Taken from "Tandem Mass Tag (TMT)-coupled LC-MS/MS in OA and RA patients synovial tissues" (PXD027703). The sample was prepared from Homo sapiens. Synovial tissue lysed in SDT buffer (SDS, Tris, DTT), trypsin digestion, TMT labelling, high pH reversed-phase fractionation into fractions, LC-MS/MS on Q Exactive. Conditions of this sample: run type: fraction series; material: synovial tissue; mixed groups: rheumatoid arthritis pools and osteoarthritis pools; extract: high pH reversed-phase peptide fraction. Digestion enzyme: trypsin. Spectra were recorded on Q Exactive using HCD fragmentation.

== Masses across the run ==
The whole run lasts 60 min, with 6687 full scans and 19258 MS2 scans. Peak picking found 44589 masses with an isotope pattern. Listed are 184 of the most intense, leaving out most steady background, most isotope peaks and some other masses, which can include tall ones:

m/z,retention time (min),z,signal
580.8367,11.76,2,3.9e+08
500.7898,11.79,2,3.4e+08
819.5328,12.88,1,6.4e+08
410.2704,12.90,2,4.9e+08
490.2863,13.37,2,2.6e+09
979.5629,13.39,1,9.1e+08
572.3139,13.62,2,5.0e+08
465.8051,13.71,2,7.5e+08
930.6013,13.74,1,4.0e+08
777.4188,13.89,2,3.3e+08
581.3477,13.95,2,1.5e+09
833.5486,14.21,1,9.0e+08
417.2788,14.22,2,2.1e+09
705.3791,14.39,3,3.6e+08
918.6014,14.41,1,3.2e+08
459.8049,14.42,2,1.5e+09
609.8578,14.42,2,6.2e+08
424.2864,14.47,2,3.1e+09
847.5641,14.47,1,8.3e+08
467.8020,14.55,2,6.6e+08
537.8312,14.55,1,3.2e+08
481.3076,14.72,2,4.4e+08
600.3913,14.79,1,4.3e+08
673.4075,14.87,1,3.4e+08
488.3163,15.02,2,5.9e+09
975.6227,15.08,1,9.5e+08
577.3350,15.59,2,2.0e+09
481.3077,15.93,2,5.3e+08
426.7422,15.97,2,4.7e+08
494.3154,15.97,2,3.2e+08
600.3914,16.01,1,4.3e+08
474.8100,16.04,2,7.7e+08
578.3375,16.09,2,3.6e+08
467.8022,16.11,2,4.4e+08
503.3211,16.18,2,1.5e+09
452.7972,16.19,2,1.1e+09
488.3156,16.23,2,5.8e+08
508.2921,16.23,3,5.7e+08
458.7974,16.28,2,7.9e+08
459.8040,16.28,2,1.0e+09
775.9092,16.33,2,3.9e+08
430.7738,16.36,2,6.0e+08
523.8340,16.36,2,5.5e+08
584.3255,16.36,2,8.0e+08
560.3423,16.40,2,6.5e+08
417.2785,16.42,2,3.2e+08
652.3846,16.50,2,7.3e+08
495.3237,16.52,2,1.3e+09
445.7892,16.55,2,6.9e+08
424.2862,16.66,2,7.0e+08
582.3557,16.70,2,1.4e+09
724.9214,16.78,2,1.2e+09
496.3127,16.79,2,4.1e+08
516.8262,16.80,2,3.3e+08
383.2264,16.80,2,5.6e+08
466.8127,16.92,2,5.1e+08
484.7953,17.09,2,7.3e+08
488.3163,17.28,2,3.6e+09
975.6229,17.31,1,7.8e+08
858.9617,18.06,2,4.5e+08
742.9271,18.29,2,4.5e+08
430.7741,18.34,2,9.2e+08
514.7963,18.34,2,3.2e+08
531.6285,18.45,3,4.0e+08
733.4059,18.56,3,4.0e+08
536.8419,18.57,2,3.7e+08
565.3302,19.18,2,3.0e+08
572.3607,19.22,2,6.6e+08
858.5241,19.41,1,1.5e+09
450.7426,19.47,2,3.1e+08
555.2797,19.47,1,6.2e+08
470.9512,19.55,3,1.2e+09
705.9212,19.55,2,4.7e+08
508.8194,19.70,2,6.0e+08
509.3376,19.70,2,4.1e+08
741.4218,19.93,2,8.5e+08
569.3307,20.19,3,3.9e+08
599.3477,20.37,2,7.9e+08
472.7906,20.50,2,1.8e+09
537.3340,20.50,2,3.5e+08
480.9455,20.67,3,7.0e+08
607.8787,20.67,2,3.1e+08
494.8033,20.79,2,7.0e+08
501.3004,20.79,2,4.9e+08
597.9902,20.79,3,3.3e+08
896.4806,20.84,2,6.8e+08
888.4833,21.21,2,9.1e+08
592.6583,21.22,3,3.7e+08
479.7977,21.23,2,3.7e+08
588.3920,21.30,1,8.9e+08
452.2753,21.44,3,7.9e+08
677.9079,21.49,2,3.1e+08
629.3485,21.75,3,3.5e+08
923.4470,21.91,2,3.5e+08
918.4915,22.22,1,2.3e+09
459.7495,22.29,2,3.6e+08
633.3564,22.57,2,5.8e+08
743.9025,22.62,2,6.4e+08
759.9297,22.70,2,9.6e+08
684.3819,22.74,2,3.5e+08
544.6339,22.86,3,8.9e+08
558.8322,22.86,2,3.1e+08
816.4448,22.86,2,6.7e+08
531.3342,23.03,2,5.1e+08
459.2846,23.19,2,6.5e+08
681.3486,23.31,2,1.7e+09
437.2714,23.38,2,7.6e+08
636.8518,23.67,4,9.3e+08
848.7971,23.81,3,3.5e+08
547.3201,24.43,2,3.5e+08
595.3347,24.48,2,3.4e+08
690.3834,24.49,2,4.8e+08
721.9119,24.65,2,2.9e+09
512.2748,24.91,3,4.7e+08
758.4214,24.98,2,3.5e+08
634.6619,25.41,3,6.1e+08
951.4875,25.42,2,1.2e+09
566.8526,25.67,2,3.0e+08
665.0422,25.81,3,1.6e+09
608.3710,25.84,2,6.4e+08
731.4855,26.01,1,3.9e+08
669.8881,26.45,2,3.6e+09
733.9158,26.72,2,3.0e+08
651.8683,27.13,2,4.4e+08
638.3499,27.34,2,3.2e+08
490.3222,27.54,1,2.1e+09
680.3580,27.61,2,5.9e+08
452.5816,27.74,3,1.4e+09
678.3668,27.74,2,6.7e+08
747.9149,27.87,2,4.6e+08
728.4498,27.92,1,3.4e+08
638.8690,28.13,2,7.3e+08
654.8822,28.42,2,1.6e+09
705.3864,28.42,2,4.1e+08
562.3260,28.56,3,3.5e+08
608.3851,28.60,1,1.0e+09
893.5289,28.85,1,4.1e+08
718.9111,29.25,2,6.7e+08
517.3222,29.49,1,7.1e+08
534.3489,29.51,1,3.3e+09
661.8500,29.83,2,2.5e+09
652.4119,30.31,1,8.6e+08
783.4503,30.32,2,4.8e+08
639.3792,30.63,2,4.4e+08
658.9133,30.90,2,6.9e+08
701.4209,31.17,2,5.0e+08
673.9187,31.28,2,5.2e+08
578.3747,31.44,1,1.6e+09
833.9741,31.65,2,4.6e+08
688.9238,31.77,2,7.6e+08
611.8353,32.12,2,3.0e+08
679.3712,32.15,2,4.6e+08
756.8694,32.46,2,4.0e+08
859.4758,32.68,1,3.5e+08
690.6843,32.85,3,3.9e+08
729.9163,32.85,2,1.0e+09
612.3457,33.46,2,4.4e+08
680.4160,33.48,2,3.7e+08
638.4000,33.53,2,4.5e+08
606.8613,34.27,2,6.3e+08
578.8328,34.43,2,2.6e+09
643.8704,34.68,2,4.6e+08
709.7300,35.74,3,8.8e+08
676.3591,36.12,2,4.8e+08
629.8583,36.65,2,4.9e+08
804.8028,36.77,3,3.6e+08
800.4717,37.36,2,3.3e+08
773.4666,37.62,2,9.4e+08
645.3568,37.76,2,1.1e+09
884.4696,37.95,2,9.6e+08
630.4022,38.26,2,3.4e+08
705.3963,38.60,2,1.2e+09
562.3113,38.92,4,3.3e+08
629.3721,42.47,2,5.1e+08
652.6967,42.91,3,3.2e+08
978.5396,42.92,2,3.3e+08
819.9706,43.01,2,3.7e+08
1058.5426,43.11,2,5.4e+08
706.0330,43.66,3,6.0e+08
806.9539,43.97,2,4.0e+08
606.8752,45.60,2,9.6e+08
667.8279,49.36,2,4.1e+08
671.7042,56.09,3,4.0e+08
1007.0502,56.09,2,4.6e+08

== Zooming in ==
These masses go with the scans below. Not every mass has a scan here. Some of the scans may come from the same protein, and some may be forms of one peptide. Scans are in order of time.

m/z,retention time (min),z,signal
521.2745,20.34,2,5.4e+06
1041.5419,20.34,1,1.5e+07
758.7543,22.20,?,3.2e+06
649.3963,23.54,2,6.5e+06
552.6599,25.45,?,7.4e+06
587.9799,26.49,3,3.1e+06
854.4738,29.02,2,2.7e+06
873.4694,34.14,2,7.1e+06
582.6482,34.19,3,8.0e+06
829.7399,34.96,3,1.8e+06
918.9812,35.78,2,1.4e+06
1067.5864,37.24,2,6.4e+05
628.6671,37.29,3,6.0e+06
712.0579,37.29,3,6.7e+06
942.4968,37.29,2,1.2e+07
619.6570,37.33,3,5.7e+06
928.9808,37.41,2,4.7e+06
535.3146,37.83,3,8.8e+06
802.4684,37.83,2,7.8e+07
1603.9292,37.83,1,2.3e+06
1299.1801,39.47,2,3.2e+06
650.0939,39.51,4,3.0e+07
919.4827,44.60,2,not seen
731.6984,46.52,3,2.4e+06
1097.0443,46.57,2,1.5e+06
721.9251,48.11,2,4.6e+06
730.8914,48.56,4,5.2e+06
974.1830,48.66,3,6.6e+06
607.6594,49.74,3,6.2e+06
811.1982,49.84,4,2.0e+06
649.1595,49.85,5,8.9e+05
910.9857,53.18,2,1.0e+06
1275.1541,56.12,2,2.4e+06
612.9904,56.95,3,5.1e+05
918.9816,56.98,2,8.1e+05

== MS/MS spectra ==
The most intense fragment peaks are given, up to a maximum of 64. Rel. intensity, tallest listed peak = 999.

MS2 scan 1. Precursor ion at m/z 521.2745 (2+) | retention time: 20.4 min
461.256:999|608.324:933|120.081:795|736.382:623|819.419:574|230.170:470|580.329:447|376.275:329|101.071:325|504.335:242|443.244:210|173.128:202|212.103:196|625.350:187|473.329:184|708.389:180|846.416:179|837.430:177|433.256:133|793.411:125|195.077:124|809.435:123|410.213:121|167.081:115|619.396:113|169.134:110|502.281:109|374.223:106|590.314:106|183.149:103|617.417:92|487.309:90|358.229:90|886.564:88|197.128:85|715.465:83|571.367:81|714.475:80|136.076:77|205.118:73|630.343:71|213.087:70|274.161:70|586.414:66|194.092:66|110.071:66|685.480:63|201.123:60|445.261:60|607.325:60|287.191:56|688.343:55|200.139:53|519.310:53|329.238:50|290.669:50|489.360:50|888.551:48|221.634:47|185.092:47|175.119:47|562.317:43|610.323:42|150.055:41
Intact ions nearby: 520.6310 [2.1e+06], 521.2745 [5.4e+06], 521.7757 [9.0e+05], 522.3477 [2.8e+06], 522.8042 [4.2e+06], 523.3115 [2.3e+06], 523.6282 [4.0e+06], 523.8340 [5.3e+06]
Matches:
1. [TMT6plex]-GSSFQTVS, probability 0.98
Source protein: Myosin-1 (MYH1, P12882) (or a close relative)
Peak annotations: 205.12 = y2 +VS, 287.19 = b1 +[TMT6plex]-G, 374.22 = b2 +S, 461.26 = b3 +S, 608.32 = b4 +F, 736.38 = b5 +Q, 837.43 = b6 +T, 443.24 = b3-18, 590.31 = b4-18, 819.42 = b6-18, 433.26 = a3, 580.33 = a4, 708.39 = a5, 809.44 = a6, 173.13 = int(TV-28), 201.12 = int(TV), 101.07 = imm. Q, 120.08 = imm. F, 230.17 = cleaved tag

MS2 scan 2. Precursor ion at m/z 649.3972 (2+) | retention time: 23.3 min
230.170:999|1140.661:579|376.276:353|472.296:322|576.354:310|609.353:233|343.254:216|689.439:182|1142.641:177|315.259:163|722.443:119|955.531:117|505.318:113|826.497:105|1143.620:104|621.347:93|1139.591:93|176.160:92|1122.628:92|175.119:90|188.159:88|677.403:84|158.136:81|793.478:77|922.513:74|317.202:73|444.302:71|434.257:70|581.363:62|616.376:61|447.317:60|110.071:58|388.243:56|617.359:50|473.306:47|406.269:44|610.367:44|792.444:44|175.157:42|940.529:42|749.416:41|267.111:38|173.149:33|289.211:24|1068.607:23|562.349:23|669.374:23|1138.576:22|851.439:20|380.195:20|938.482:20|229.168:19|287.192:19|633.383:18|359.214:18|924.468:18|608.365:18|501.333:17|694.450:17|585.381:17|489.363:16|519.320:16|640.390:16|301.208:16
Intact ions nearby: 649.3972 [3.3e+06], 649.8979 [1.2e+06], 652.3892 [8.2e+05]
Matches:
1. [TMT6plex]-LEHLAEK[TMT6plex], probability 0.99
Source protein: Alpha-actinin-2 (ACTN2, P35609)
Peak annotations: 376.28 = y1 +K[TMT6plex], 505.32 = y2 +E, 576.35 = y3 +A, 689.44 = y4 +L, 826.50 = y5 +H, 955.53 = y6 +E, 343.25 = b1 +[TMT6plex]-L, 472.30 = b2 +E, 609.35 = b3 +H, 722.44 = b4 +L, 793.48 = b5 +A, 922.51 = b6 +E, 315.26 = a1, 444.30 = a2, 581.36 = a3, 640.39 = precursor-18^2, 267.11 = int(EH), 380.20 = int(EHL), 110.07 = imm. H, 230.17 = cleaved tag

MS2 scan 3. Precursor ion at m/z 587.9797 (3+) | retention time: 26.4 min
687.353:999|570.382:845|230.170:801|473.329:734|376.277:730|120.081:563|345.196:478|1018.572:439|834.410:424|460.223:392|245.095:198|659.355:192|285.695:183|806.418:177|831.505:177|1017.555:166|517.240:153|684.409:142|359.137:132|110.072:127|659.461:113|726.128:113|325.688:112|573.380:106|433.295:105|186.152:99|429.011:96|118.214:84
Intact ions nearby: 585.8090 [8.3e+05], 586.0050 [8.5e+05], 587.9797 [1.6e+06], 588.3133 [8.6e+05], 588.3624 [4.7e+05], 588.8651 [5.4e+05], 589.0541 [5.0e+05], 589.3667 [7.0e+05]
Matches:
1. [TMT6plex]-DDQVFPM[Oxidation]NPPK[TMT6plex], probability 0.99
Source protein: Myosin-1 (MYH1, P12882) (or a close relative)
Peak annotations: 376.28 = y1 +K[TMT6plex], 473.33 = y2 +P, 570.38 = y3 +P, 285.70 = y3^2, 345.20 = b1 +[TMT6plex]-D, 460.22 = b2 +D, 687.35 = b4 +QV, 659.36 = a4, 245.10 = int(PM[Oxidation]), 359.14 = int(PM[Oxidation]N), 120.08 = imm. F, 230.17 = cleaved tag

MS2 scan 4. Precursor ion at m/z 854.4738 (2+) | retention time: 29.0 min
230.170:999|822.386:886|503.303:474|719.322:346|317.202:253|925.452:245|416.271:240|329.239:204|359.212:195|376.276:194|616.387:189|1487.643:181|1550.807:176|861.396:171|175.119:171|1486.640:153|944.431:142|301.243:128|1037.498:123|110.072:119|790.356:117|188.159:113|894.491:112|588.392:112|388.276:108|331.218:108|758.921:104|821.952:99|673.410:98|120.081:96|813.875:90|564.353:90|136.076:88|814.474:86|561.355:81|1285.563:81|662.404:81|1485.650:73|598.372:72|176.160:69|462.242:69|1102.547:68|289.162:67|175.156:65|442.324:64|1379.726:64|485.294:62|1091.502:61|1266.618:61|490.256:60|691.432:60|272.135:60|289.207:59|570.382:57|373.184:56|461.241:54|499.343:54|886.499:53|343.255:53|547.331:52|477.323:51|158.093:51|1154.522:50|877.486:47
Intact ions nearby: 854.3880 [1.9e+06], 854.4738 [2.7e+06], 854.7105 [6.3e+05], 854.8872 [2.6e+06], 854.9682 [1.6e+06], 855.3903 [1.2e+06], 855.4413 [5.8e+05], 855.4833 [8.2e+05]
Matches:
1. [TMT6plex]-VLGAEDGC[Carbamidomethyl]ISTK[TMT6plex], probability 0.90
Source protein: Troponin C, slow skeletal and cardiac muscles (TNNC1, P63316)
Peak annotations: 376.28 = y1 +K[TMT6plex], 477.32 = y2 +T, 564.35 = y3 +S, 894.49 = y6 +GC[Carbamidomethyl]I, 1266.62 = y10, 329.24 = b1 +[TMT6plex]-V, 442.32 = b2 +L, 499.34 = b3 +G, 570.38 = b4 +A, 547.33 = y3-17, 301.24 = a1, 230.17 = cleaved tag

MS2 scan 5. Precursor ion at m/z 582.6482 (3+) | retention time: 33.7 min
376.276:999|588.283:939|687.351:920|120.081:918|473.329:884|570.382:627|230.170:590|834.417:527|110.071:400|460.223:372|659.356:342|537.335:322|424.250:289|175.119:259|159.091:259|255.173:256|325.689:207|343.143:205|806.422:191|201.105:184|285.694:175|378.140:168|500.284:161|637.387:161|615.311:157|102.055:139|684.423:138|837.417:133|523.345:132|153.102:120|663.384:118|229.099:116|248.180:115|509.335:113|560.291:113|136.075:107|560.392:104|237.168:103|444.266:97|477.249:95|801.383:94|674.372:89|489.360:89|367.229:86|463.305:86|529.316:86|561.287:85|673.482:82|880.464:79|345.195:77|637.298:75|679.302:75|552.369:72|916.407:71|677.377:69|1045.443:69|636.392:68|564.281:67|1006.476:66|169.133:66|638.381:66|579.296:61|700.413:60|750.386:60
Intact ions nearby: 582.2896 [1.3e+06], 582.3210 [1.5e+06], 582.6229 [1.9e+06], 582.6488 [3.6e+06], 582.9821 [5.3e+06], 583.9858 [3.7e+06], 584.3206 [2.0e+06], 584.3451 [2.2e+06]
Compared with scan 3, the neutral mass is about 15.99 Da lighter. Shared peaks include scan 3's b1, b2, b4, y1, y2, y3 and y3^2.
Matches:
1. [TMT6plex]-DDQVFPMNPPK[TMT6plex], probability 0.99
Source protein: Myosin-1 (MYH1, P12882) (or a close relative)
Peak annotations: 376.28 = y1 +K[TMT6plex], 473.33 = y2 +P, 237.17 = y2^2, 570.38 = y3 +P, 285.69 = y3^2, 684.42 = y4 +N, 345.20 = b1 +[TMT6plex]-D, 460.22 = b2 +D, 588.28 = b3 +Q, 687.35 = b4 +V, 834.42 = b5 +F, 552.37 = y3-18, 560.29 = a3, 659.36 = a4, 806.42 = a5, 201.11 = int(PM-28), 229.10 = int(PM), 343.14 = int(PMN), 120.08 = imm. F, 230.17 = cleaved tag

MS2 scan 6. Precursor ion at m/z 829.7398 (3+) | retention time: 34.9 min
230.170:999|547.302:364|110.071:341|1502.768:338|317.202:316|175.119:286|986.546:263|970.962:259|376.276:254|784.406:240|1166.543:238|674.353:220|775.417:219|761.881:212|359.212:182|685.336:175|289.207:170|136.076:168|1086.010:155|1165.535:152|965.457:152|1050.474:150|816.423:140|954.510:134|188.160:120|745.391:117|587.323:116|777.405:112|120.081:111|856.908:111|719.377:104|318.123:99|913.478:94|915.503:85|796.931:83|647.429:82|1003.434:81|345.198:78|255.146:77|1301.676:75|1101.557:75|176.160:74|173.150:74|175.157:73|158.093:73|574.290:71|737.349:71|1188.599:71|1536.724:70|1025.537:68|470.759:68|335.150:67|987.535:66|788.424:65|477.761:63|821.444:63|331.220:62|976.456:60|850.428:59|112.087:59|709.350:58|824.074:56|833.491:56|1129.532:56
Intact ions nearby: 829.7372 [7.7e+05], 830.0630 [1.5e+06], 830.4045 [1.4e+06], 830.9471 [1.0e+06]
Matches:
1. [TMT6plex]-SPC[Carbamidomethyl]YIDK[TMT6plex]DC[Carbamidomethyl]DLDIVC[Carbamidomethyl]R, probability 0.99
Source protein: Aldehyde dehydrogenase family 3 member A2 (ALDH3A2, P51648)
Peak annotations: 175.12 = y1 +R, 335.15 = y2 +C[Carbamidomethyl], 547.30 = y4 +IV, 775.42 = y6 +LD, 1050.47 = y8 +C[Carbamidomethyl]D, 761.88 = y10^2 +K[TMT6plex]D, 1086.01 = y15^2, 317.20 = b1 +[TMT6plex]-S, 574.29 = b3 +PC[Carbamidomethyl], 737.35 = b4 +Y, 850.43 = b5 +I, 965.46 = b6 +D, 719.38 = b8^2 +K[TMT6plex]D, 856.91 = b10^2 +C[Carbamidomethyl]D, 970.96 = b12^2 +LD, 158.09 = y1-17, 318.12 = y2-17, 289.21 = a1, 709.35 = a4, 824.07 = precursor-17^3, 112.09 = imm. R-17, 136.08 = imm. Y, 230.17 = cleaved tag

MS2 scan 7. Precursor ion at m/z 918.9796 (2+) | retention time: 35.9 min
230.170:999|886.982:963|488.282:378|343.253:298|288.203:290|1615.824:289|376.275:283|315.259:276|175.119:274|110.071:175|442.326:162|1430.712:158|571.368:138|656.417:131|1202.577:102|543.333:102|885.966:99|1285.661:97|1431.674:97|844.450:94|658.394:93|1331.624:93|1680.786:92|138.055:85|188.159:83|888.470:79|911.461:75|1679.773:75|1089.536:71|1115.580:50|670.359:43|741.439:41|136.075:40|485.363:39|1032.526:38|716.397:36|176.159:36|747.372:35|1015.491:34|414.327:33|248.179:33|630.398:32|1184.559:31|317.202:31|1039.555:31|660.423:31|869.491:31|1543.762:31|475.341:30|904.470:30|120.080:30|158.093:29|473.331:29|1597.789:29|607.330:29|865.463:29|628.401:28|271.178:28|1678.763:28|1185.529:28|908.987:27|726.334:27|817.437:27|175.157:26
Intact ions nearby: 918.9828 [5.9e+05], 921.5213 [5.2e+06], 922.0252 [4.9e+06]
Matches:
1. [TMT6plex]-IVESM[Oxidation]QSTLDAEIR, probability 0.99
Source protein: Myosin-1 (MYH1, P12882) (or a close relative)
Peak annotations: 175.12 = y1 +R, 288.20 = y2 +I, 488.28 = y4 +AE, 716.40 = y6 +LD, 817.44 = y7 +T, 904.47 = y8 +S, 1032.53 = y9 +Q, 343.25 = b1 +[TMT6plex]-I, 442.33 = b2 +V, 571.37 = b3 +E, 658.39 = b4 +S, 158.09 = y1-17, 271.18 = y2-17, 1015.49 = y9-17, 1430.71 = y13-64, 741.44 = b5-64, 869.49 = b6-64, 315.26 = a1, 414.33 = a2, 630.40 = a4, 886.98 = precursor-64^2, 230.17 = cleaved tag

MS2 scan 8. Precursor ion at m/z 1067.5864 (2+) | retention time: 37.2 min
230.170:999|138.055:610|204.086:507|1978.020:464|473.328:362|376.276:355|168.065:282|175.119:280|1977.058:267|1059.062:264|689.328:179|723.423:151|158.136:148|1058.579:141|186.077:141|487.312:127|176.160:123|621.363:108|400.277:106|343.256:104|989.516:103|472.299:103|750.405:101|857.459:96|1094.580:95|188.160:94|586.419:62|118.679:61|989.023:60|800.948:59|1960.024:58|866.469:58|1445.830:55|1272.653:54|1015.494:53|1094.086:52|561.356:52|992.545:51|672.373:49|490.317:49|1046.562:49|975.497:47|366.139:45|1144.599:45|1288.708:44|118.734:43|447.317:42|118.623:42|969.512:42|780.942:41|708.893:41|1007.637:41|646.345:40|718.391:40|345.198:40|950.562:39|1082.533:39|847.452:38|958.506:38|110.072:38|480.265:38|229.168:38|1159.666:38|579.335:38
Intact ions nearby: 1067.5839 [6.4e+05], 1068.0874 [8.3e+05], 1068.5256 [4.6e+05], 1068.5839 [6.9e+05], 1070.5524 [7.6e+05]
Matches:
1. [TMT6plex]-SQEDLK[TMT6plex]EQLAMVER, probability 0.99
Source protein: Myosin-1 (MYH1, P12882) (or a close relative)
Peak annotations: 175.12 = y1 +R, 718.39 = y6, 975.50 = y8 +EQ, 1445.83 = y10 +LK[TMT6plex], 723.42 = y10^2, 780.94 = y11^2 +D, 689.33 = b4, 1159.67 = b6 +LK[TMT6plex], 1288.71 = b7 +E, 708.89 = b8^2 +Q, 800.95 = b10^2 +LA, 866.47 = b11^2 +M, 1960.02 = b13 +VE, 857.46 = b11-18^2, 1058.58 = precursor-18^2, 1059.06 = precursor-17^2, 230.17 = cleaved tag

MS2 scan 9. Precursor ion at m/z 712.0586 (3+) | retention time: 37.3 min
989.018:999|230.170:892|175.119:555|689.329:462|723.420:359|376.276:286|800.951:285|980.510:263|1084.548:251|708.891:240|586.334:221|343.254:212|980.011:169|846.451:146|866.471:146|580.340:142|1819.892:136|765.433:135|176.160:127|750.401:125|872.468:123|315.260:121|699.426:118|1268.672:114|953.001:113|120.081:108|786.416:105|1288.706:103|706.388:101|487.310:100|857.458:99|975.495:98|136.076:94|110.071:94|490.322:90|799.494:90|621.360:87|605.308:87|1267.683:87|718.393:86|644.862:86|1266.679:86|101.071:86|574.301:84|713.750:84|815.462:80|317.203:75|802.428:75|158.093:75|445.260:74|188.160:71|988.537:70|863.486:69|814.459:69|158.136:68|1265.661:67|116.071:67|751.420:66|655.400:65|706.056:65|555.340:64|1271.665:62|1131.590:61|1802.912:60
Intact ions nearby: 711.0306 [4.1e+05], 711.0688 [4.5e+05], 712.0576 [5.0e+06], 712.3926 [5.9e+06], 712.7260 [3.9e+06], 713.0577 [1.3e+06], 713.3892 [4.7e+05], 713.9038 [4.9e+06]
Same neutral mass as scan 8, in a different charge state and at about the same time. The peaks in common include scan 8's b7, b8^2, b10^2, b11^2, y1, y6, y8 and y10^2.
Matches:
1. [TMT6plex]-SQEDLK[TMT6plex]EQLAMVER, probability 0.99
Source protein: Myosin-1 (MYH1, P12882) (or a close relative)
Peak annotations: 175.12 = y1 +R, 605.31 = y5, 718.39 = y6 +L, 846.45 = y7 +Q, 975.50 = y8 +E, 723.42 = y10^2 +LK[TMT6plex], 317.20 = b1 +[TMT6plex]-S, 445.26 = b2 +Q, 574.30 = b3 +E, 689.33 = b4 +D, 580.34 = b6^2 +LK[TMT6plex], 1288.71 = b7 +E, 644.86 = b7^2, 708.89 = b8^2 +Q, 765.43 = b9^2 +L, 800.95 = b10^2 +A, 866.47 = b11^2 +M, 158.09 = y1-17, 706.06 = precursor-18^3, 706.39 = precursor-17^3, 101.07 = imm. Q, 230.17 = cleaved tag

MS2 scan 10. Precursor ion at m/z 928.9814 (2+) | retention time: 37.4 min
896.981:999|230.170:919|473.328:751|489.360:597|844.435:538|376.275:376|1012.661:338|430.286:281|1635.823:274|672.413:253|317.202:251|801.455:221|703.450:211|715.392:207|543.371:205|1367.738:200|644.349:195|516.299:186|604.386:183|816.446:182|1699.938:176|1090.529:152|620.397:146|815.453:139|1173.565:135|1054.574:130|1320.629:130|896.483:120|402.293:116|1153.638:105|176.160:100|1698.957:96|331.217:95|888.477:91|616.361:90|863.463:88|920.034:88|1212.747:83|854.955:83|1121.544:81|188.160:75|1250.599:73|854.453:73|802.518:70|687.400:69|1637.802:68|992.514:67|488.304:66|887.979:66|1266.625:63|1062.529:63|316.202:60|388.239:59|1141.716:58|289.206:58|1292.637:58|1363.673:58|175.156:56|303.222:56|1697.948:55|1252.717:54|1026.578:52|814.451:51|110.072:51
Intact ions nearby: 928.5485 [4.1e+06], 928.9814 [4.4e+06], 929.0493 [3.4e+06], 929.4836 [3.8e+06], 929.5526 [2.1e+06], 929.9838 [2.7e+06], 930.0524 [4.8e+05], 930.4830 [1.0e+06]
Matches:
1. [TMT6plex]-SILEEEC[Carbamidomethyl]M[Oxidation]FPK[TMT6plex], probability 0.99
Source protein: Myosin-1 (MYH1, P12882) (or a close relative)
Peak annotations: 376.28 = y1 +K[TMT6plex], 473.33 = y2 +P, 620.40 = y3 +F, 317.20 = b1 +[TMT6plex]-S, 430.29 = b2 +I, 543.37 = b3 +L, 672.41 = b4 +E, 801.46 = b5 +E, 1090.53 = b7 +EC[Carbamidomethyl], 863.46 = y5-64, 1121.54 = y7-64, 1250.60 = y8-64, 1363.67 = y9-64, 1173.57 = b8-64, 1320.63 = b9-64, 289.21 = a1, 402.29 = a2, 1062.53 = a7, 896.98 = precursor-64^2, 230.17 = cleaved tag

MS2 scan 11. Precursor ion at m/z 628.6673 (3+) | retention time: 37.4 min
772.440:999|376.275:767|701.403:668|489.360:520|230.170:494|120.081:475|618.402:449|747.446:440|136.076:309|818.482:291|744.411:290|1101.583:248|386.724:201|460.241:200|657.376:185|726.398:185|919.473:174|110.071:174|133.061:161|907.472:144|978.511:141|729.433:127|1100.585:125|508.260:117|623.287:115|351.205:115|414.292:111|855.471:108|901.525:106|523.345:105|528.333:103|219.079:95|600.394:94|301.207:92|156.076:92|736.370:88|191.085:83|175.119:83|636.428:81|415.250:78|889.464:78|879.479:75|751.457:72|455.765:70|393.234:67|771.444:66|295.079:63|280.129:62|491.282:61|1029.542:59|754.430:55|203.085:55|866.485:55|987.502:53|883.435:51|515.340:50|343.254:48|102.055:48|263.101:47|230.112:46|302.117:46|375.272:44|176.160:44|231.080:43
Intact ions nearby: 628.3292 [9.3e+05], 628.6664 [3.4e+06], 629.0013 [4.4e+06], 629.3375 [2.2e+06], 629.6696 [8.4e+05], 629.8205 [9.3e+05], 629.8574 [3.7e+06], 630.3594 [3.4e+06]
Matches:
1. [TMT6plex]-AITDAAM[Oxidation]M[Oxidation]AEELK[TMT6plex], probability 0.99
Source protein: Myosin-1 (MYH1, P12882) (or a close relative)
Peak annotations: 376.28 = y1 +K[TMT6plex], 489.36 = y2 +L, 618.40 = y3 +E, 747.45 = y4 +E, 818.48 = y5 +A, 301.21 = b1 +[TMT6plex]-A, 414.29 = b2 +I, 515.34 = b3 +T, 701.40 = b5 +DA, 772.44 = b6 +A, 919.47 = b7 +M[Oxidation], 600.39 = y3-18, 729.43 = y4-18, 754.43 = b6-18, 855.47 = b7-64, 191.09 = int(AM[Oxidation]-28), 219.08 = int(AM[Oxidation]), 295.08 = int(M[Oxidation]M[Oxidation]), 102.06 = imm. E, 230.17 = cleaved tag

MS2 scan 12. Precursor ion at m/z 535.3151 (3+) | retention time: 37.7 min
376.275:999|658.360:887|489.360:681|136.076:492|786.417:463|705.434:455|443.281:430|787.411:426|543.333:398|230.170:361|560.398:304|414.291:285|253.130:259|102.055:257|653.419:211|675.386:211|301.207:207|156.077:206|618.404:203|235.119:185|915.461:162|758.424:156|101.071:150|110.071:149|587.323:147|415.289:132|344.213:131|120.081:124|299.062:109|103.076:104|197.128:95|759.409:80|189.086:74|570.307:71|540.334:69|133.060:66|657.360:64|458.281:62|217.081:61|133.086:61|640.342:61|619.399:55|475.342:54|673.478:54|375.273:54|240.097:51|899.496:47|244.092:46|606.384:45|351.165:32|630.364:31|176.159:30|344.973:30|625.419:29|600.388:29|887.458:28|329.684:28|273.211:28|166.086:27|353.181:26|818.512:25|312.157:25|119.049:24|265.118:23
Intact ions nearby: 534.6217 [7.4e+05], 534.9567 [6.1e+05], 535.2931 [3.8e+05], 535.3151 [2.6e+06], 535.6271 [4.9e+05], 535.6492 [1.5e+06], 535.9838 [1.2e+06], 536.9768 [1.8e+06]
Matches:
1. [TMT6plex]-ALEDQLSEIK[TMT6plex], probability 0.99
Source protein: Myosin-1 (MYH1, P12882)
Peak annotations: 376.28 = y1 +K[TMT6plex], 489.36 = y2 +I, 618.40 = y3 +E, 705.43 = y4 +S, 818.51 = y5 +L, 301.21 = b1 +[TMT6plex]-A, 414.29 = b2 +L, 543.33 = b3 +E, 658.36 = b4 +D, 786.42 = b5 +Q, 899.50 = b6 +L, 600.39 = y3-18, 344.21 = y4-18^2, 273.21 = a1, 630.36 = a4, 758.42 = a5, 189.09 = int(SE-28), 217.08 = int(SE), 244.09 = int(DQ), 101.07 = imm. Q, 102.06 = imm. E, 230.17 = cleaved tag

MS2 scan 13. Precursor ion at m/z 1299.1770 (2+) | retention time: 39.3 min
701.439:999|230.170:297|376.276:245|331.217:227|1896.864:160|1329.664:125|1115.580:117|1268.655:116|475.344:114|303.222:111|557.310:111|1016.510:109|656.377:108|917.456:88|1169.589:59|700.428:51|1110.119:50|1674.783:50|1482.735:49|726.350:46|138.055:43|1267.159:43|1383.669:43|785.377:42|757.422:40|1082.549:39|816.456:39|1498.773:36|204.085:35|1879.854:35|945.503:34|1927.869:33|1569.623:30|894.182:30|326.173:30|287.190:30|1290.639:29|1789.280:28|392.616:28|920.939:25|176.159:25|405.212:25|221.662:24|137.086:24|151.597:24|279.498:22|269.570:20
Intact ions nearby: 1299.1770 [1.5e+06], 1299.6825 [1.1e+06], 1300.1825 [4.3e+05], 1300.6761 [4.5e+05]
Matches:
1. [TMT6plex]-TPEVTC[Carbamidomethyl]VVVDVSHEDPEVK[TMT6plex], probability 0.99
Source protein: Immunoglobulin gamma-1 heavy chain (P0DOX5) (or a close relative)
Peak annotations: 376.28 = y1 +K[TMT6plex], 475.34 = y2 +V, 701.44 = y4 +PE, 816.46 = y5 +D, 945.50 = y6 +E, 1082.55 = y7 +H, 1169.59 = y8 +S, 1268.66 = y9 +V, 1383.67 = y10 +D, 1482.74 = y11 +V, 331.22 = b1 +[TMT6plex]-T, 557.31 = b3 +PE, 656.38 = b4 +V, 757.42 = b5 +T, 917.46 = b6 +C[Carbamidomethyl], 1016.51 = b7 +V, 1115.58 = b8 +V, 1329.66 = b10 +VD, 303.22 = a1, 1290.64 = precursor-17^2, 230.17 = cleaved tag

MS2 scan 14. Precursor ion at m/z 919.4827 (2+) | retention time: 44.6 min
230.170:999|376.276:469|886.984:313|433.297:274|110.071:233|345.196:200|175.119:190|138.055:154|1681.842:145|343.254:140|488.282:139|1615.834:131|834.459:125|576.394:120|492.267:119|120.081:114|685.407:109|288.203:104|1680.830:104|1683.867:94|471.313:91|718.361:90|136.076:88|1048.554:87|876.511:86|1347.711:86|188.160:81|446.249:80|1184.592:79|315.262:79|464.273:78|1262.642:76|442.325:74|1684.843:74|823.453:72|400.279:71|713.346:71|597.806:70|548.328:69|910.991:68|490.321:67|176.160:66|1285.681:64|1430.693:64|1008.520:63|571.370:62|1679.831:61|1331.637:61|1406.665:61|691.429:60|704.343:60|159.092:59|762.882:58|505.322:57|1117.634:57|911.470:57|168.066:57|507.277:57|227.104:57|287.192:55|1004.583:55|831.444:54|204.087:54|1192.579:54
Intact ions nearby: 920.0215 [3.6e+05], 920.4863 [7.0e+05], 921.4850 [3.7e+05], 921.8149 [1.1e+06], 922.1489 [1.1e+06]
Matches:
1. [TMT6plex]-IVESM[Oxidation]QSTLDAEIR isolated at M+1, probability 0.80
2. anything else, probability 0.20
Source protein: Myosin-1 (MYH1, P12882) (or a close relative), if the peptide is right
Peak annotations: 175.12 = y1 +R, 288.20 = y2 +I, 488.28 = y4 +AE, 343.25 = b1 +[TMT6plex]-I, 442.33 = b2 +V, 571.37 = b3 +E, 1331.64 = y12-64, 1285.68 = b10-64, 315.26 = a1, 886.98 = precursor-64^2, 230.17 = cleaved tag

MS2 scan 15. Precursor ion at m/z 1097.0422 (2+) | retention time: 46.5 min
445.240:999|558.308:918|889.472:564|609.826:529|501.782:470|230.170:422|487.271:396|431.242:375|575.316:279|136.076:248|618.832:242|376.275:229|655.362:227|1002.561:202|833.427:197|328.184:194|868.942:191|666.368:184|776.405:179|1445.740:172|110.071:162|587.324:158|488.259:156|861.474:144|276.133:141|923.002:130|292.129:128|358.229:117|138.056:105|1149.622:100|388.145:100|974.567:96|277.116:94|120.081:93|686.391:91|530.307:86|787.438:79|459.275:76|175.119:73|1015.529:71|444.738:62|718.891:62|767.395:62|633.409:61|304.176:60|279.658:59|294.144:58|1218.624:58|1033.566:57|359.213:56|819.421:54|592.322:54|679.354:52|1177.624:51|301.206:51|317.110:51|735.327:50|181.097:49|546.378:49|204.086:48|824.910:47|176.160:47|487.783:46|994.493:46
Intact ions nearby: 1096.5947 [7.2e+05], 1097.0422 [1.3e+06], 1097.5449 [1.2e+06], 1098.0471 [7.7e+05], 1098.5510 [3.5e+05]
Matches:
1. [TMT6plex]-QEAPPHIFSISDNAYQF, probability 0.99
Source protein: Myosin-1 (MYH1, P12882) (or a close relative)
Peak annotations: 294.14 = y2 +QF, 358.23 = b1 +[TMT6plex]-Q, 487.27 = b2 +E, 558.31 = b3 +A, 655.36 = b4 +P, 889.47 = b6 +PH, 1002.56 = b7 +I, 1149.62 = b8 +F, 575.32 = b8^2, 618.83 = b9^2 +S, 718.89 = b11^2 +IS, 776.41 = b12^2 +D, 833.43 = b13^2 +N, 868.94 = b14^2 +A, 276.13 = y2-18, 277.12 = y2-17, 609.83 = b9-18^2, 666.37 = b10-18^2, 767.40 = b12-18^2, 824.91 = b13-17^2, 459.28 = a2, 861.47 = a6, 974.57 = a7, 292.13 = int(YQ), 317.11 = int(SDN), 388.15 = int(SDNA), 592.32 = int(PPHIF), 679.35 = int(PPHIFS), 110.07 = imm. H, 120.08 = imm. F, 136.08 = imm. Y, 230.17 = cleaved tag

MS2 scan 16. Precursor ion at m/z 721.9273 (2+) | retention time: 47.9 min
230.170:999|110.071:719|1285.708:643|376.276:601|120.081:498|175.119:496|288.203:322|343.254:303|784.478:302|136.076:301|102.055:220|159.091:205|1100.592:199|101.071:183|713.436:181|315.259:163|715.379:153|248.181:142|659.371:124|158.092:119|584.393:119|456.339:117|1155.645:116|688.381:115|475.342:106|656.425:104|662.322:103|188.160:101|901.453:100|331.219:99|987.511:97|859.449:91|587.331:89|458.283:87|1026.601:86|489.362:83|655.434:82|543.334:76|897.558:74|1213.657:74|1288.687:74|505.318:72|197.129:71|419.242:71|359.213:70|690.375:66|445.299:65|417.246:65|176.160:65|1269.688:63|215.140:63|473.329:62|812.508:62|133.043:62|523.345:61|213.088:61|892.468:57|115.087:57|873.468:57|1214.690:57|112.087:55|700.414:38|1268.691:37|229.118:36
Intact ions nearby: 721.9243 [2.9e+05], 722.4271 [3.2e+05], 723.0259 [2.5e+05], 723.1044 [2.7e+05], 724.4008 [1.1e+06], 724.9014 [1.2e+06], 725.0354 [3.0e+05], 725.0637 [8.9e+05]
Matches:
1. [TMT6plex]-LLQAEIEELR, probability 0.50
2. [TMT6plex]-LLQAELEELR, probability 0.50
The I/L forms fit the peaks equally well.
Source protein: Myosin-1 (MYH1, P12882) (or a close relative)
Peak annotations for the leading candidate: 175.12 = y1 +R, 288.20 = y2 +L, 417.25 = y3 +E, 659.37 = y5 +IE, 859.45 = y7 +AE, 987.51 = y8 +Q, 1100.59 = y9 +L, 343.25 = b1 +[TMT6plex]-L, 456.34 = b2 +L, 584.39 = b3 +Q, 655.43 = b4 +A, 784.48 = b5 +E, 897.56 = b6 +I, 1026.60 = b7 +E, 1155.65 = b8 +E, 158.09 = y1-17, 315.26 = a1, 101.07 = imm. Q, 102.06 = imm. E, 112.09 = imm. R-17, 230.17 = cleaved tag

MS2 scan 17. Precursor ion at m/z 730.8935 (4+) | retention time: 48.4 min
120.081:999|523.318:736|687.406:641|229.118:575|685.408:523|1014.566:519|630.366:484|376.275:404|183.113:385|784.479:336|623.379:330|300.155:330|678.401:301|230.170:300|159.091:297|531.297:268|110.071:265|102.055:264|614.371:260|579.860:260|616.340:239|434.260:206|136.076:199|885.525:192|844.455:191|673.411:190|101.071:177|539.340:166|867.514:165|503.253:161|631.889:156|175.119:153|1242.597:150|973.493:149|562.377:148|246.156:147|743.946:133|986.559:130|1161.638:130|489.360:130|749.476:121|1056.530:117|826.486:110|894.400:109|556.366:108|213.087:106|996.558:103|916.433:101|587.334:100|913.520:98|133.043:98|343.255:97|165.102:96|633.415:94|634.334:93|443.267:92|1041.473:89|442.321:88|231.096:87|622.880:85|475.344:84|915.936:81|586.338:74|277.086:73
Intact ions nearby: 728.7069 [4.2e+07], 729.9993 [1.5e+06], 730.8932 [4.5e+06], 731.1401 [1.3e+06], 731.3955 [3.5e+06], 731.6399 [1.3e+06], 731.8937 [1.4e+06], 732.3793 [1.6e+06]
Matches:
1. [TMT6plex]-K[TMT6plex]LETDISQIQGEM[Oxidation]EDIIQEAR, probability 0.90
Source protein: Myosin-1 (MYH1, P12882)
Peak annotations: 175.12 = y1 +R, 246.16 = y2 +A, 503.25 = y4 +QE, 616.34 = y5 +I, 844.46 = y7 +DI, 973.49 = y8 +E, 523.32 = b5^2, 579.86 = b6^2 +I, 623.38 = b7^2 +S, 687.41 = b8^2 +Q, 743.95 = b9^2 +I, 1056.53 = y9-64, 1242.60 = y11-64, 614.37 = b7-18^2, 678.40 = b8-18^2, 101.07 = imm. Q, 102.06 = imm. E, 230.17 = cleaved tag

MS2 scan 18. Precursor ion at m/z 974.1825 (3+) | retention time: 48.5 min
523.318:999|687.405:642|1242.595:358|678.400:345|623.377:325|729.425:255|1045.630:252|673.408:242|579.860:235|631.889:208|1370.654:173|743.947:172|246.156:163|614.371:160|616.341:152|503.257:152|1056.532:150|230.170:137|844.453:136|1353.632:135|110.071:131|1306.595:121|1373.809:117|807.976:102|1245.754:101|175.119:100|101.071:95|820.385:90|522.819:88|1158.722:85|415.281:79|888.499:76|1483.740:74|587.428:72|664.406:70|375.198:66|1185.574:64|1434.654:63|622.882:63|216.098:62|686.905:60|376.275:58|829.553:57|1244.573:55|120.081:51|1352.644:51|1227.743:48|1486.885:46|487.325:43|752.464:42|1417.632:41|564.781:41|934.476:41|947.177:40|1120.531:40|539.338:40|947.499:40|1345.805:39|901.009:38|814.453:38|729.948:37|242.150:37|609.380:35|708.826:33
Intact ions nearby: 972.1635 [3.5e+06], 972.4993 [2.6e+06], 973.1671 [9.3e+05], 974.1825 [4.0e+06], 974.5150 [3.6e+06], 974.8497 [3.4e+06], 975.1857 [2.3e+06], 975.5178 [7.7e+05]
The same neutral mass as scan 17, in a different charge state and at about the same time. Shared peaks include scan 17's b7^2, b8^2, b9^2, y1, y2, y4, y5 and y7.
Matches:
1. [TMT6plex]-K[TMT6plex]LETDISQIQGEM[Oxidation]EDIIQEAR, probability 0.99
Source protein: Myosin-1 (MYH1, P12882)
Peak annotations: 175.12 = y1 +R, 246.16 = y2 +A, 375.20 = y3 +E, 503.26 = y4 +Q, 616.34 = y5 +I, 729.43 = y6 +I, 844.45 = y7 +D, 1120.53 = y9 +M[Oxidation]E, 1306.60 = y11 +GE, 1434.65 = y12 +Q, 587.43 = b1 +[TMT6plex]-K[TMT6plex], 829.55 = b3 +LE, 415.28 = b3^2, 1045.63 = b5 +TD, 523.32 = b5^2, 1158.72 = b6 +I, 579.86 = b6^2, 1245.75 = b7 +S, 623.38 = b7^2, 1373.81 = b8 +Q, 687.41 = b8^2, 1486.89 = b9 +I, 743.95 = b9^2, 807.98 = b10^2 +Q, 901.01 = b12^2 +GE, 1056.53 = y9-64, 1185.57 = y10-64, 1242.60 = y11-64, 1370.65 = y12-64, 1417.63 = y12-17, 708.83 = y12-18^2, 1483.74 = y13-64, 1227.74 = b7-18, 614.37 = b7-18^2, 678.40 = b8-18^2, 1345.81 = a8, 216.10 = int(SQ), 242.15 = int(QI), 101.07 = imm. Q, 230.17 = cleaved tag

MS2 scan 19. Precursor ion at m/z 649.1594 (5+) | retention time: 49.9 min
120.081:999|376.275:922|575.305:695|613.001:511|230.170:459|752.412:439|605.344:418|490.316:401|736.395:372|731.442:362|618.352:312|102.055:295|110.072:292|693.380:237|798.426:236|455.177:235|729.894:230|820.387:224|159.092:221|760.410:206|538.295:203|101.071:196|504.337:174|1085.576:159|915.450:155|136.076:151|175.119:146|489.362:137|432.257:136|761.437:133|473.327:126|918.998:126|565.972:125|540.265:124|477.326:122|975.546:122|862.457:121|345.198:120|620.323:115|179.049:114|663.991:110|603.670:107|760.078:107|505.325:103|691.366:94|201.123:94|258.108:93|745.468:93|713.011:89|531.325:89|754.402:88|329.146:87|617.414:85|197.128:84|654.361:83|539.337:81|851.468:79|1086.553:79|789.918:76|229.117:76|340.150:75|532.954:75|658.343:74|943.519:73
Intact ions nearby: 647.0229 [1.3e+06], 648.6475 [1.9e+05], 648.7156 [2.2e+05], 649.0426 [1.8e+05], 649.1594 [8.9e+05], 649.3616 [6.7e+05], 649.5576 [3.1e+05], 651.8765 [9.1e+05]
Matches:
1. [TMT6plex]-N[Deamidated]NIDK[TMT6plex]LEGDHQLIQEALVFDNK[TMT6plex], probability 0.95
Source protein: Alpha-actinin-2 (ACTN2, P35609)
Peak annotations: 376.28 = y1 +K[TMT6plex], 490.32 = y2 +N, 605.34 = y3 +D, 752.41 = y4 +F, 345.20 = b1 +[TMT6plex]-N[Deamidated], 729.89 = b9^2, 798.43 = b10^2 +H, 862.46 = b11^2 +Q, 575.31 = b11^3, 919.00 = b12^2 +L, 613.00 = b12^3, 975.55 = b13^2 +I, 693.38 = b14^3 +Q, 736.40 = b15^3 +E, 760.08 = b16^3 +A, 789.92 = b10-17^2, 201.12 = int(ID-28), 229.12 = int(ID), 258.11 = int(QE), 329.15 = int(QEA), 101.07 = imm. Q, 102.06 = imm. E, 110.07 = imm. H, 120.08 = imm. F, 230.17 = cleaved tag, 760.41 = b16^3+i

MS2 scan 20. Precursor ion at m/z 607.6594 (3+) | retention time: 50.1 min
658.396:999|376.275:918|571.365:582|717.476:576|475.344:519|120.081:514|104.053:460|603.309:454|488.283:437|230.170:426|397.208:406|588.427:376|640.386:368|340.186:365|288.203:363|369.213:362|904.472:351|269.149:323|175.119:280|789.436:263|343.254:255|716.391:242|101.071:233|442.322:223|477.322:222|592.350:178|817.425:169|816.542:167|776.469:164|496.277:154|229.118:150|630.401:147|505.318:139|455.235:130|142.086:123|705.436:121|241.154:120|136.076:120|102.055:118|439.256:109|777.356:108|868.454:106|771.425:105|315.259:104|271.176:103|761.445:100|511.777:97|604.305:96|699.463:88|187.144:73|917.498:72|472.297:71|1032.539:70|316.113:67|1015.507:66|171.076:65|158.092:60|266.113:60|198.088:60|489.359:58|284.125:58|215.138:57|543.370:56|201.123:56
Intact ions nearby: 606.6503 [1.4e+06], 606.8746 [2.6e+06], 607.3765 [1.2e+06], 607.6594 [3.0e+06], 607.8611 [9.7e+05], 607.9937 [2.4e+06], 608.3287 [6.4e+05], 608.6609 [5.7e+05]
Relative to scan 7, the neutral mass is about 15.99 Da lighter. Shared peaks include that scan's b3, b4, y1, y2, y4, y6, y8 and y9.
Matches:
1. [TMT6plex]-IVESMQSTLDAEIR, probability 0.99
Source protein: Myosin-1 (MYH1, P12882) (or a close relative)
Peak annotations: 175.12 = y1 +R, 288.20 = y2 +I, 488.28 = y4 +AE, 603.31 = y5 +D, 716.39 = y6 +L, 904.47 = y8 +ST, 1032.54 = y9 +Q, 343.25 = b1 +[TMT6plex]-I, 442.32 = b2 +V, 571.37 = b3 +E, 658.40 = b4 +S, 789.44 = b5 +M, 917.50 = b6 +Q, 158.09 = y1-17, 271.18 = y2-17, 1015.51 = y9-17, 640.39 = b4-18, 771.43 = b5-18, 315.26 = a1, 543.37 = a3, 630.40 = a4, 761.45 = a5, 187.14 = int(TL-28), 201.12 = int(VE-28), 215.14 = int(TL), 229.12 = int(VE), 316.11 = int(DAE), 101.07 = imm. Q, 102.06 = imm. E, 104.05 = imm. M, 230.17 = cleaved tag

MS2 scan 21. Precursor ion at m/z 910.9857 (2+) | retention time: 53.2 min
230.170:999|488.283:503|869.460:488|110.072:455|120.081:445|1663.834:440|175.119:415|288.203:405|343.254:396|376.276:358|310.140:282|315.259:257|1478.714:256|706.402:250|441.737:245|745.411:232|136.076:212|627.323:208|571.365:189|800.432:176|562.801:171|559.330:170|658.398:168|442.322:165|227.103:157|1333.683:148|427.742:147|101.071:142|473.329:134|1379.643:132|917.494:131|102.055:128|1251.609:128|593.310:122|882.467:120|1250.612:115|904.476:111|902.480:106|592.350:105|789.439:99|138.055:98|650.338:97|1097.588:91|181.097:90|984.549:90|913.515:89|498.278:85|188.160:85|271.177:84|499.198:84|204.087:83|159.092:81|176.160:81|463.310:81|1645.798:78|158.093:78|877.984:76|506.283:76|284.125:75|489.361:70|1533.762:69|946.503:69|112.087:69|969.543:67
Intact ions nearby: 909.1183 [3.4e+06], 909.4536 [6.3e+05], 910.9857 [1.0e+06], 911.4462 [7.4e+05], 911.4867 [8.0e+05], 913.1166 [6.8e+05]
Same neutral mass as scan 20, in a different charge state, but 3 min later. The peaks in common include scan 20's b3, b4, b5, b6, y1, y2, y4 and y8.
Matches:
1. [TMT6plex]-IVESMQSTLDAEIR, probability 0.99
Source protein: Myosin-1 (MYH1, P12882) (or a close relative)
Peak annotations: 175.12 = y1 +R, 288.20 = y2 +I, 488.28 = y4 +AE, 904.48 = y8, 1250.61 = y11 +SMQ, 1379.64 = y12 +E, 1478.71 = y13 +V, 343.25 = b1 +[TMT6plex]-I, 442.32 = b2 +V, 571.37 = b3 +E, 658.40 = b4 +S, 789.44 = b5 +M, 917.49 = b6 +Q, 1333.68 = b10, 1533.76 = b12 +AE, 158.09 = y1-17, 271.18 = y2-17, 315.26 = a1, 902.48 = precursor-17^2, 101.07 = imm. Q, 102.06 = imm. E, 112.09 = imm. R-17, 230.17 = cleaved tag, 1251.61 = y11+i

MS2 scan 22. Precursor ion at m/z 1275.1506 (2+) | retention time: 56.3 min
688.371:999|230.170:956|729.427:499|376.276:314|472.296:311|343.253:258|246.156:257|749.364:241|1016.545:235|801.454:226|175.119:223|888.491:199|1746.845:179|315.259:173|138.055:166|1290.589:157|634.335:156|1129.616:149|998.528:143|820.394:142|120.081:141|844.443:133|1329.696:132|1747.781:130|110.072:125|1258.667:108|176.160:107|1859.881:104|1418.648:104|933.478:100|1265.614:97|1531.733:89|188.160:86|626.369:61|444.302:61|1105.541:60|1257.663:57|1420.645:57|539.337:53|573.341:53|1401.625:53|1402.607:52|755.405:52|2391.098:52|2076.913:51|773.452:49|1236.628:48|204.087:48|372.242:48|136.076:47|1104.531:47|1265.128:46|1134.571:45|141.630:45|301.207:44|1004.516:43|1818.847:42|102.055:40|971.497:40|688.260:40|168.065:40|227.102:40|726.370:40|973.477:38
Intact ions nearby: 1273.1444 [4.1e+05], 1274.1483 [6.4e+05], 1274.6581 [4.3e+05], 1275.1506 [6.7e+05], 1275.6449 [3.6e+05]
Matches:
1. [TMT6plex]-LETDISQIQGEMEDIIQEAR isolated at M+2, probability 0.99
Source protein: Myosin-1 (MYH1, P12882)
Peak annotations: 175.12 = y1 +R, 246.16 = y2 +A, 729.43 = y6, 844.44 = y7 +D, 973.48 = y8 +E, 1104.53 = y9 +M, 1290.59 = y11 +GE, 1418.65 = y12 +Q, 1531.73 = y13 +I, 1746.85 = y15 +SQ, 1859.88 = y16 +I, 343.25 = b1 +[TMT6plex]-L, 472.30 = b2 +E, 573.34 = b3 +T, 688.37 = b4 +D, 801.45 = b5 +I, 888.49 = b6 +S, 1016.55 = b7 +Q, 1129.62 = b8 +I, 1818.85 = b14, 1401.63 = y12-17, 998.53 = b7-18, 315.26 = a1, 444.30 = a2, 773.45 = a5, 1265.13 = precursor-18^2, 1265.61 = precursor-17^2, 102.06 = imm. E, 230.17 = cleaved tag, 1105.54 = y9+i

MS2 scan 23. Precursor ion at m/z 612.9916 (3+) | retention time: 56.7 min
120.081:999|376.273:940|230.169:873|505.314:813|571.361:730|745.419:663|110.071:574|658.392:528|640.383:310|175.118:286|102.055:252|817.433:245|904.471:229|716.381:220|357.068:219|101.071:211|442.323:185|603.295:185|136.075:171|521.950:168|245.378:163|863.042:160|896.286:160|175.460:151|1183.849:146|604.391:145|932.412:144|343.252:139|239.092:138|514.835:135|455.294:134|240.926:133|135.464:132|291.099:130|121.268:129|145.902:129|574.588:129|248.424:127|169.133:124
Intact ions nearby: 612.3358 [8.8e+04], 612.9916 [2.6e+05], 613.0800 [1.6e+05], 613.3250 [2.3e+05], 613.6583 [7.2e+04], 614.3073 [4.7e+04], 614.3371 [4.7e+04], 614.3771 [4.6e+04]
Same neutral mass as scan 7, in a different charge state, but 21 min later. The peaks in common include scan 7's b1, b2, b3, b4, y1, y6, y7 and y8.
Matches:
1. [TMT6plex]-IVESM[Oxidation]QSTLDAEIR, probability 0.99
Source protein: Myosin-1 (MYH1, P12882) (or a close relative)
Peak annotations: 175.12 = y1 +R, 603.30 = y5, 716.38 = y6 +L, 817.43 = y7 +T, 904.47 = y8 +S, 343.25 = b1 +[TMT6plex]-I, 442.32 = b2 +V, 571.36 = b3 +E, 658.39 = b4 +S, 640.38 = b4-18, 101.07 = imm. Q, 102.06 = imm. E, 230.17 = cleaved tag

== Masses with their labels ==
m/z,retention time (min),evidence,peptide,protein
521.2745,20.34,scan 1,[TMT6plex]-GSSFQTVS,MYH1 (or a close relative)
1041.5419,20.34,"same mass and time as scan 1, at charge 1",[TMT6plex]-GSSFQTVS,MYH1 (or a close relative)
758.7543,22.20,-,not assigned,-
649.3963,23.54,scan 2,[TMT6plex]-LEHLAEK[TMT6plex],ACTN2
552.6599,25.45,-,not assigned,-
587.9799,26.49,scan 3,[TMT6plex]-DDQVFPM[Oxidation]NPPK[TMT6plex],MYH1 (or a close relative)
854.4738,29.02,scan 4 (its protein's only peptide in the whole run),[TMT6plex]-VLGAEDGC[Carbamidomethyl]ISTK[TMT6plex],TNNC1 (rests on one peptide)
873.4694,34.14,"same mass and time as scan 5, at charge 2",[TMT6plex]-DDQVFPMNPPK[TMT6plex],MYH1 (or a close relative)
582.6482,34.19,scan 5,[TMT6plex]-DDQVFPMNPPK[TMT6plex],MYH1 (or a close relative)
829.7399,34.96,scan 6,[TMT6plex]-SPC[Carbamidomethyl]YIDK[TMT6plex]DC[Carbamidomethyl]DLDIVC[Carbamidomethyl]R,ALDH3A2
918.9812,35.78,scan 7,[TMT6plex]-IVESM[Oxidation]QSTLDAEIR,MYH1 (or a close relative)
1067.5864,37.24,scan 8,[TMT6plex]-SQEDLK[TMT6plex]EQLAMVER,MYH1 (or a close relative)
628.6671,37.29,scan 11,[TMT6plex]-AITDAAM[Oxidation]M[Oxidation]AEELK[TMT6plex],MYH1 (or a close relative)
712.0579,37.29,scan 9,[TMT6plex]-SQEDLK[TMT6plex]EQLAMVER,MYH1 (or a close relative)
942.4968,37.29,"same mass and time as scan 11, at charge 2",[TMT6plex]-AITDAAM[Oxidation]M[Oxidation]AEELK[TMT6plex],MYH1 (or a close relative)
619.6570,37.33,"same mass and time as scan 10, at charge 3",[TMT6plex]-SILEEEC[Carbamidomethyl]M[Oxidation]FPK[TMT6plex],MYH1 (or a close relative)
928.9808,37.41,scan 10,[TMT6plex]-SILEEEC[Carbamidomethyl]M[Oxidation]FPK[TMT6plex],MYH1 (or a close relative)
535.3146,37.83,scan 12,[TMT6plex]-ALEDQLSEIK[TMT6plex],MYH1
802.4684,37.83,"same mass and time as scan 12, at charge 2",[TMT6plex]-ALEDQLSEIK[TMT6plex],MYH1
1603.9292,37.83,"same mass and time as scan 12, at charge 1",[TMT6plex]-ALEDQLSEIK[TMT6plex],MYH1
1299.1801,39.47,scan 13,[TMT6plex]-TPEVTC[Carbamidomethyl]VVVDVSHEDPEVK[TMT6plex],Immunoglobulin gamma-1 heavy chain (P0DOX5) (or a close relative)
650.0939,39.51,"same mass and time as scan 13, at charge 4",[TMT6plex]-TPEVTC[Carbamidomethyl]VVVDVSHEDPEVK[TMT6plex],Immunoglobulin gamma-1 heavy chain (P0DOX5) (or a close relative)
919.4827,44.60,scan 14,[TMT6plex]-IVESM[Oxidation]QSTLDAEIR isolated at M+1 (uncertain),"MYH1 (or a close relative), if the peptide is right"
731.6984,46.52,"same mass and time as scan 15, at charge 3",[TMT6plex]-QEAPPHIFSISDNAYQF,MYH1 (or a close relative)
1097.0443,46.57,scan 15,[TMT6plex]-QEAPPHIFSISDNAYQF,MYH1 (or a close relative)
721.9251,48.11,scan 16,[TMT6plex]-LLQAEIEELR (I or L uncertain),MYH1 (or a close relative)
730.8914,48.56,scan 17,[TMT6plex]-K[TMT6plex]LETDISQIQGEM[Oxidation]EDIIQEAR,MYH1
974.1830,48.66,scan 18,[TMT6plex]-K[TMT6plex]LETDISQIQGEM[Oxidation]EDIIQEAR,MYH1
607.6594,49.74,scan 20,[TMT6plex]-IVESMQSTLDAEIR,MYH1 (or a close relative)
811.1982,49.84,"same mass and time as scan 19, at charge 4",[TMT6plex]-N[Deamidated]NIDK[TMT6plex]LEGDHQLIQEALVFDNK[TMT6plex],ACTN2
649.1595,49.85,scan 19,[TMT6plex]-N[Deamidated]NIDK[TMT6plex]LEGDHQLIQEALVFDNK[TMT6plex],ACTN2
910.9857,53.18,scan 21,[TMT6plex]-IVESMQSTLDAEIR,MYH1 (or a close relative)
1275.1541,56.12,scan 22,[TMT6plex]-LETDISQIQGEMEDIIQEAR isolated at M+2,MYH1
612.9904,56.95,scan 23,[TMT6plex]-IVESM[Oxidation]QSTLDAEIR,MYH1 (or a close relative)
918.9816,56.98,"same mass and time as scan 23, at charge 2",[TMT6plex]-IVESM[Oxidation]QSTLDAEIR,MYH1 (or a close relative)

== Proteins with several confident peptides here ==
- Scans 1, 3, 5, 7, 8, 9, 10, 11, 12, 15, 16, 17, 18, 20, 21, 22 and 23: 11 peptides of Myosin-1 (MYH1, P12882). These scans cover residues 74-84, 149-165, 535-545, 645-652, 1255-1264, 1597-1610, 1667-1680, 1684-1693, 1733-1753 and 1762-1774 of its 1939 residues. 8 of the peptides could also come from a close relative. Scan 14 may belong here too.
- Scans 2 and 19: 2 peptides of Alpha-actinin-2 (ACTN2, P35609). These scans cover residues 399-405 and 690-711 of its 894 residues.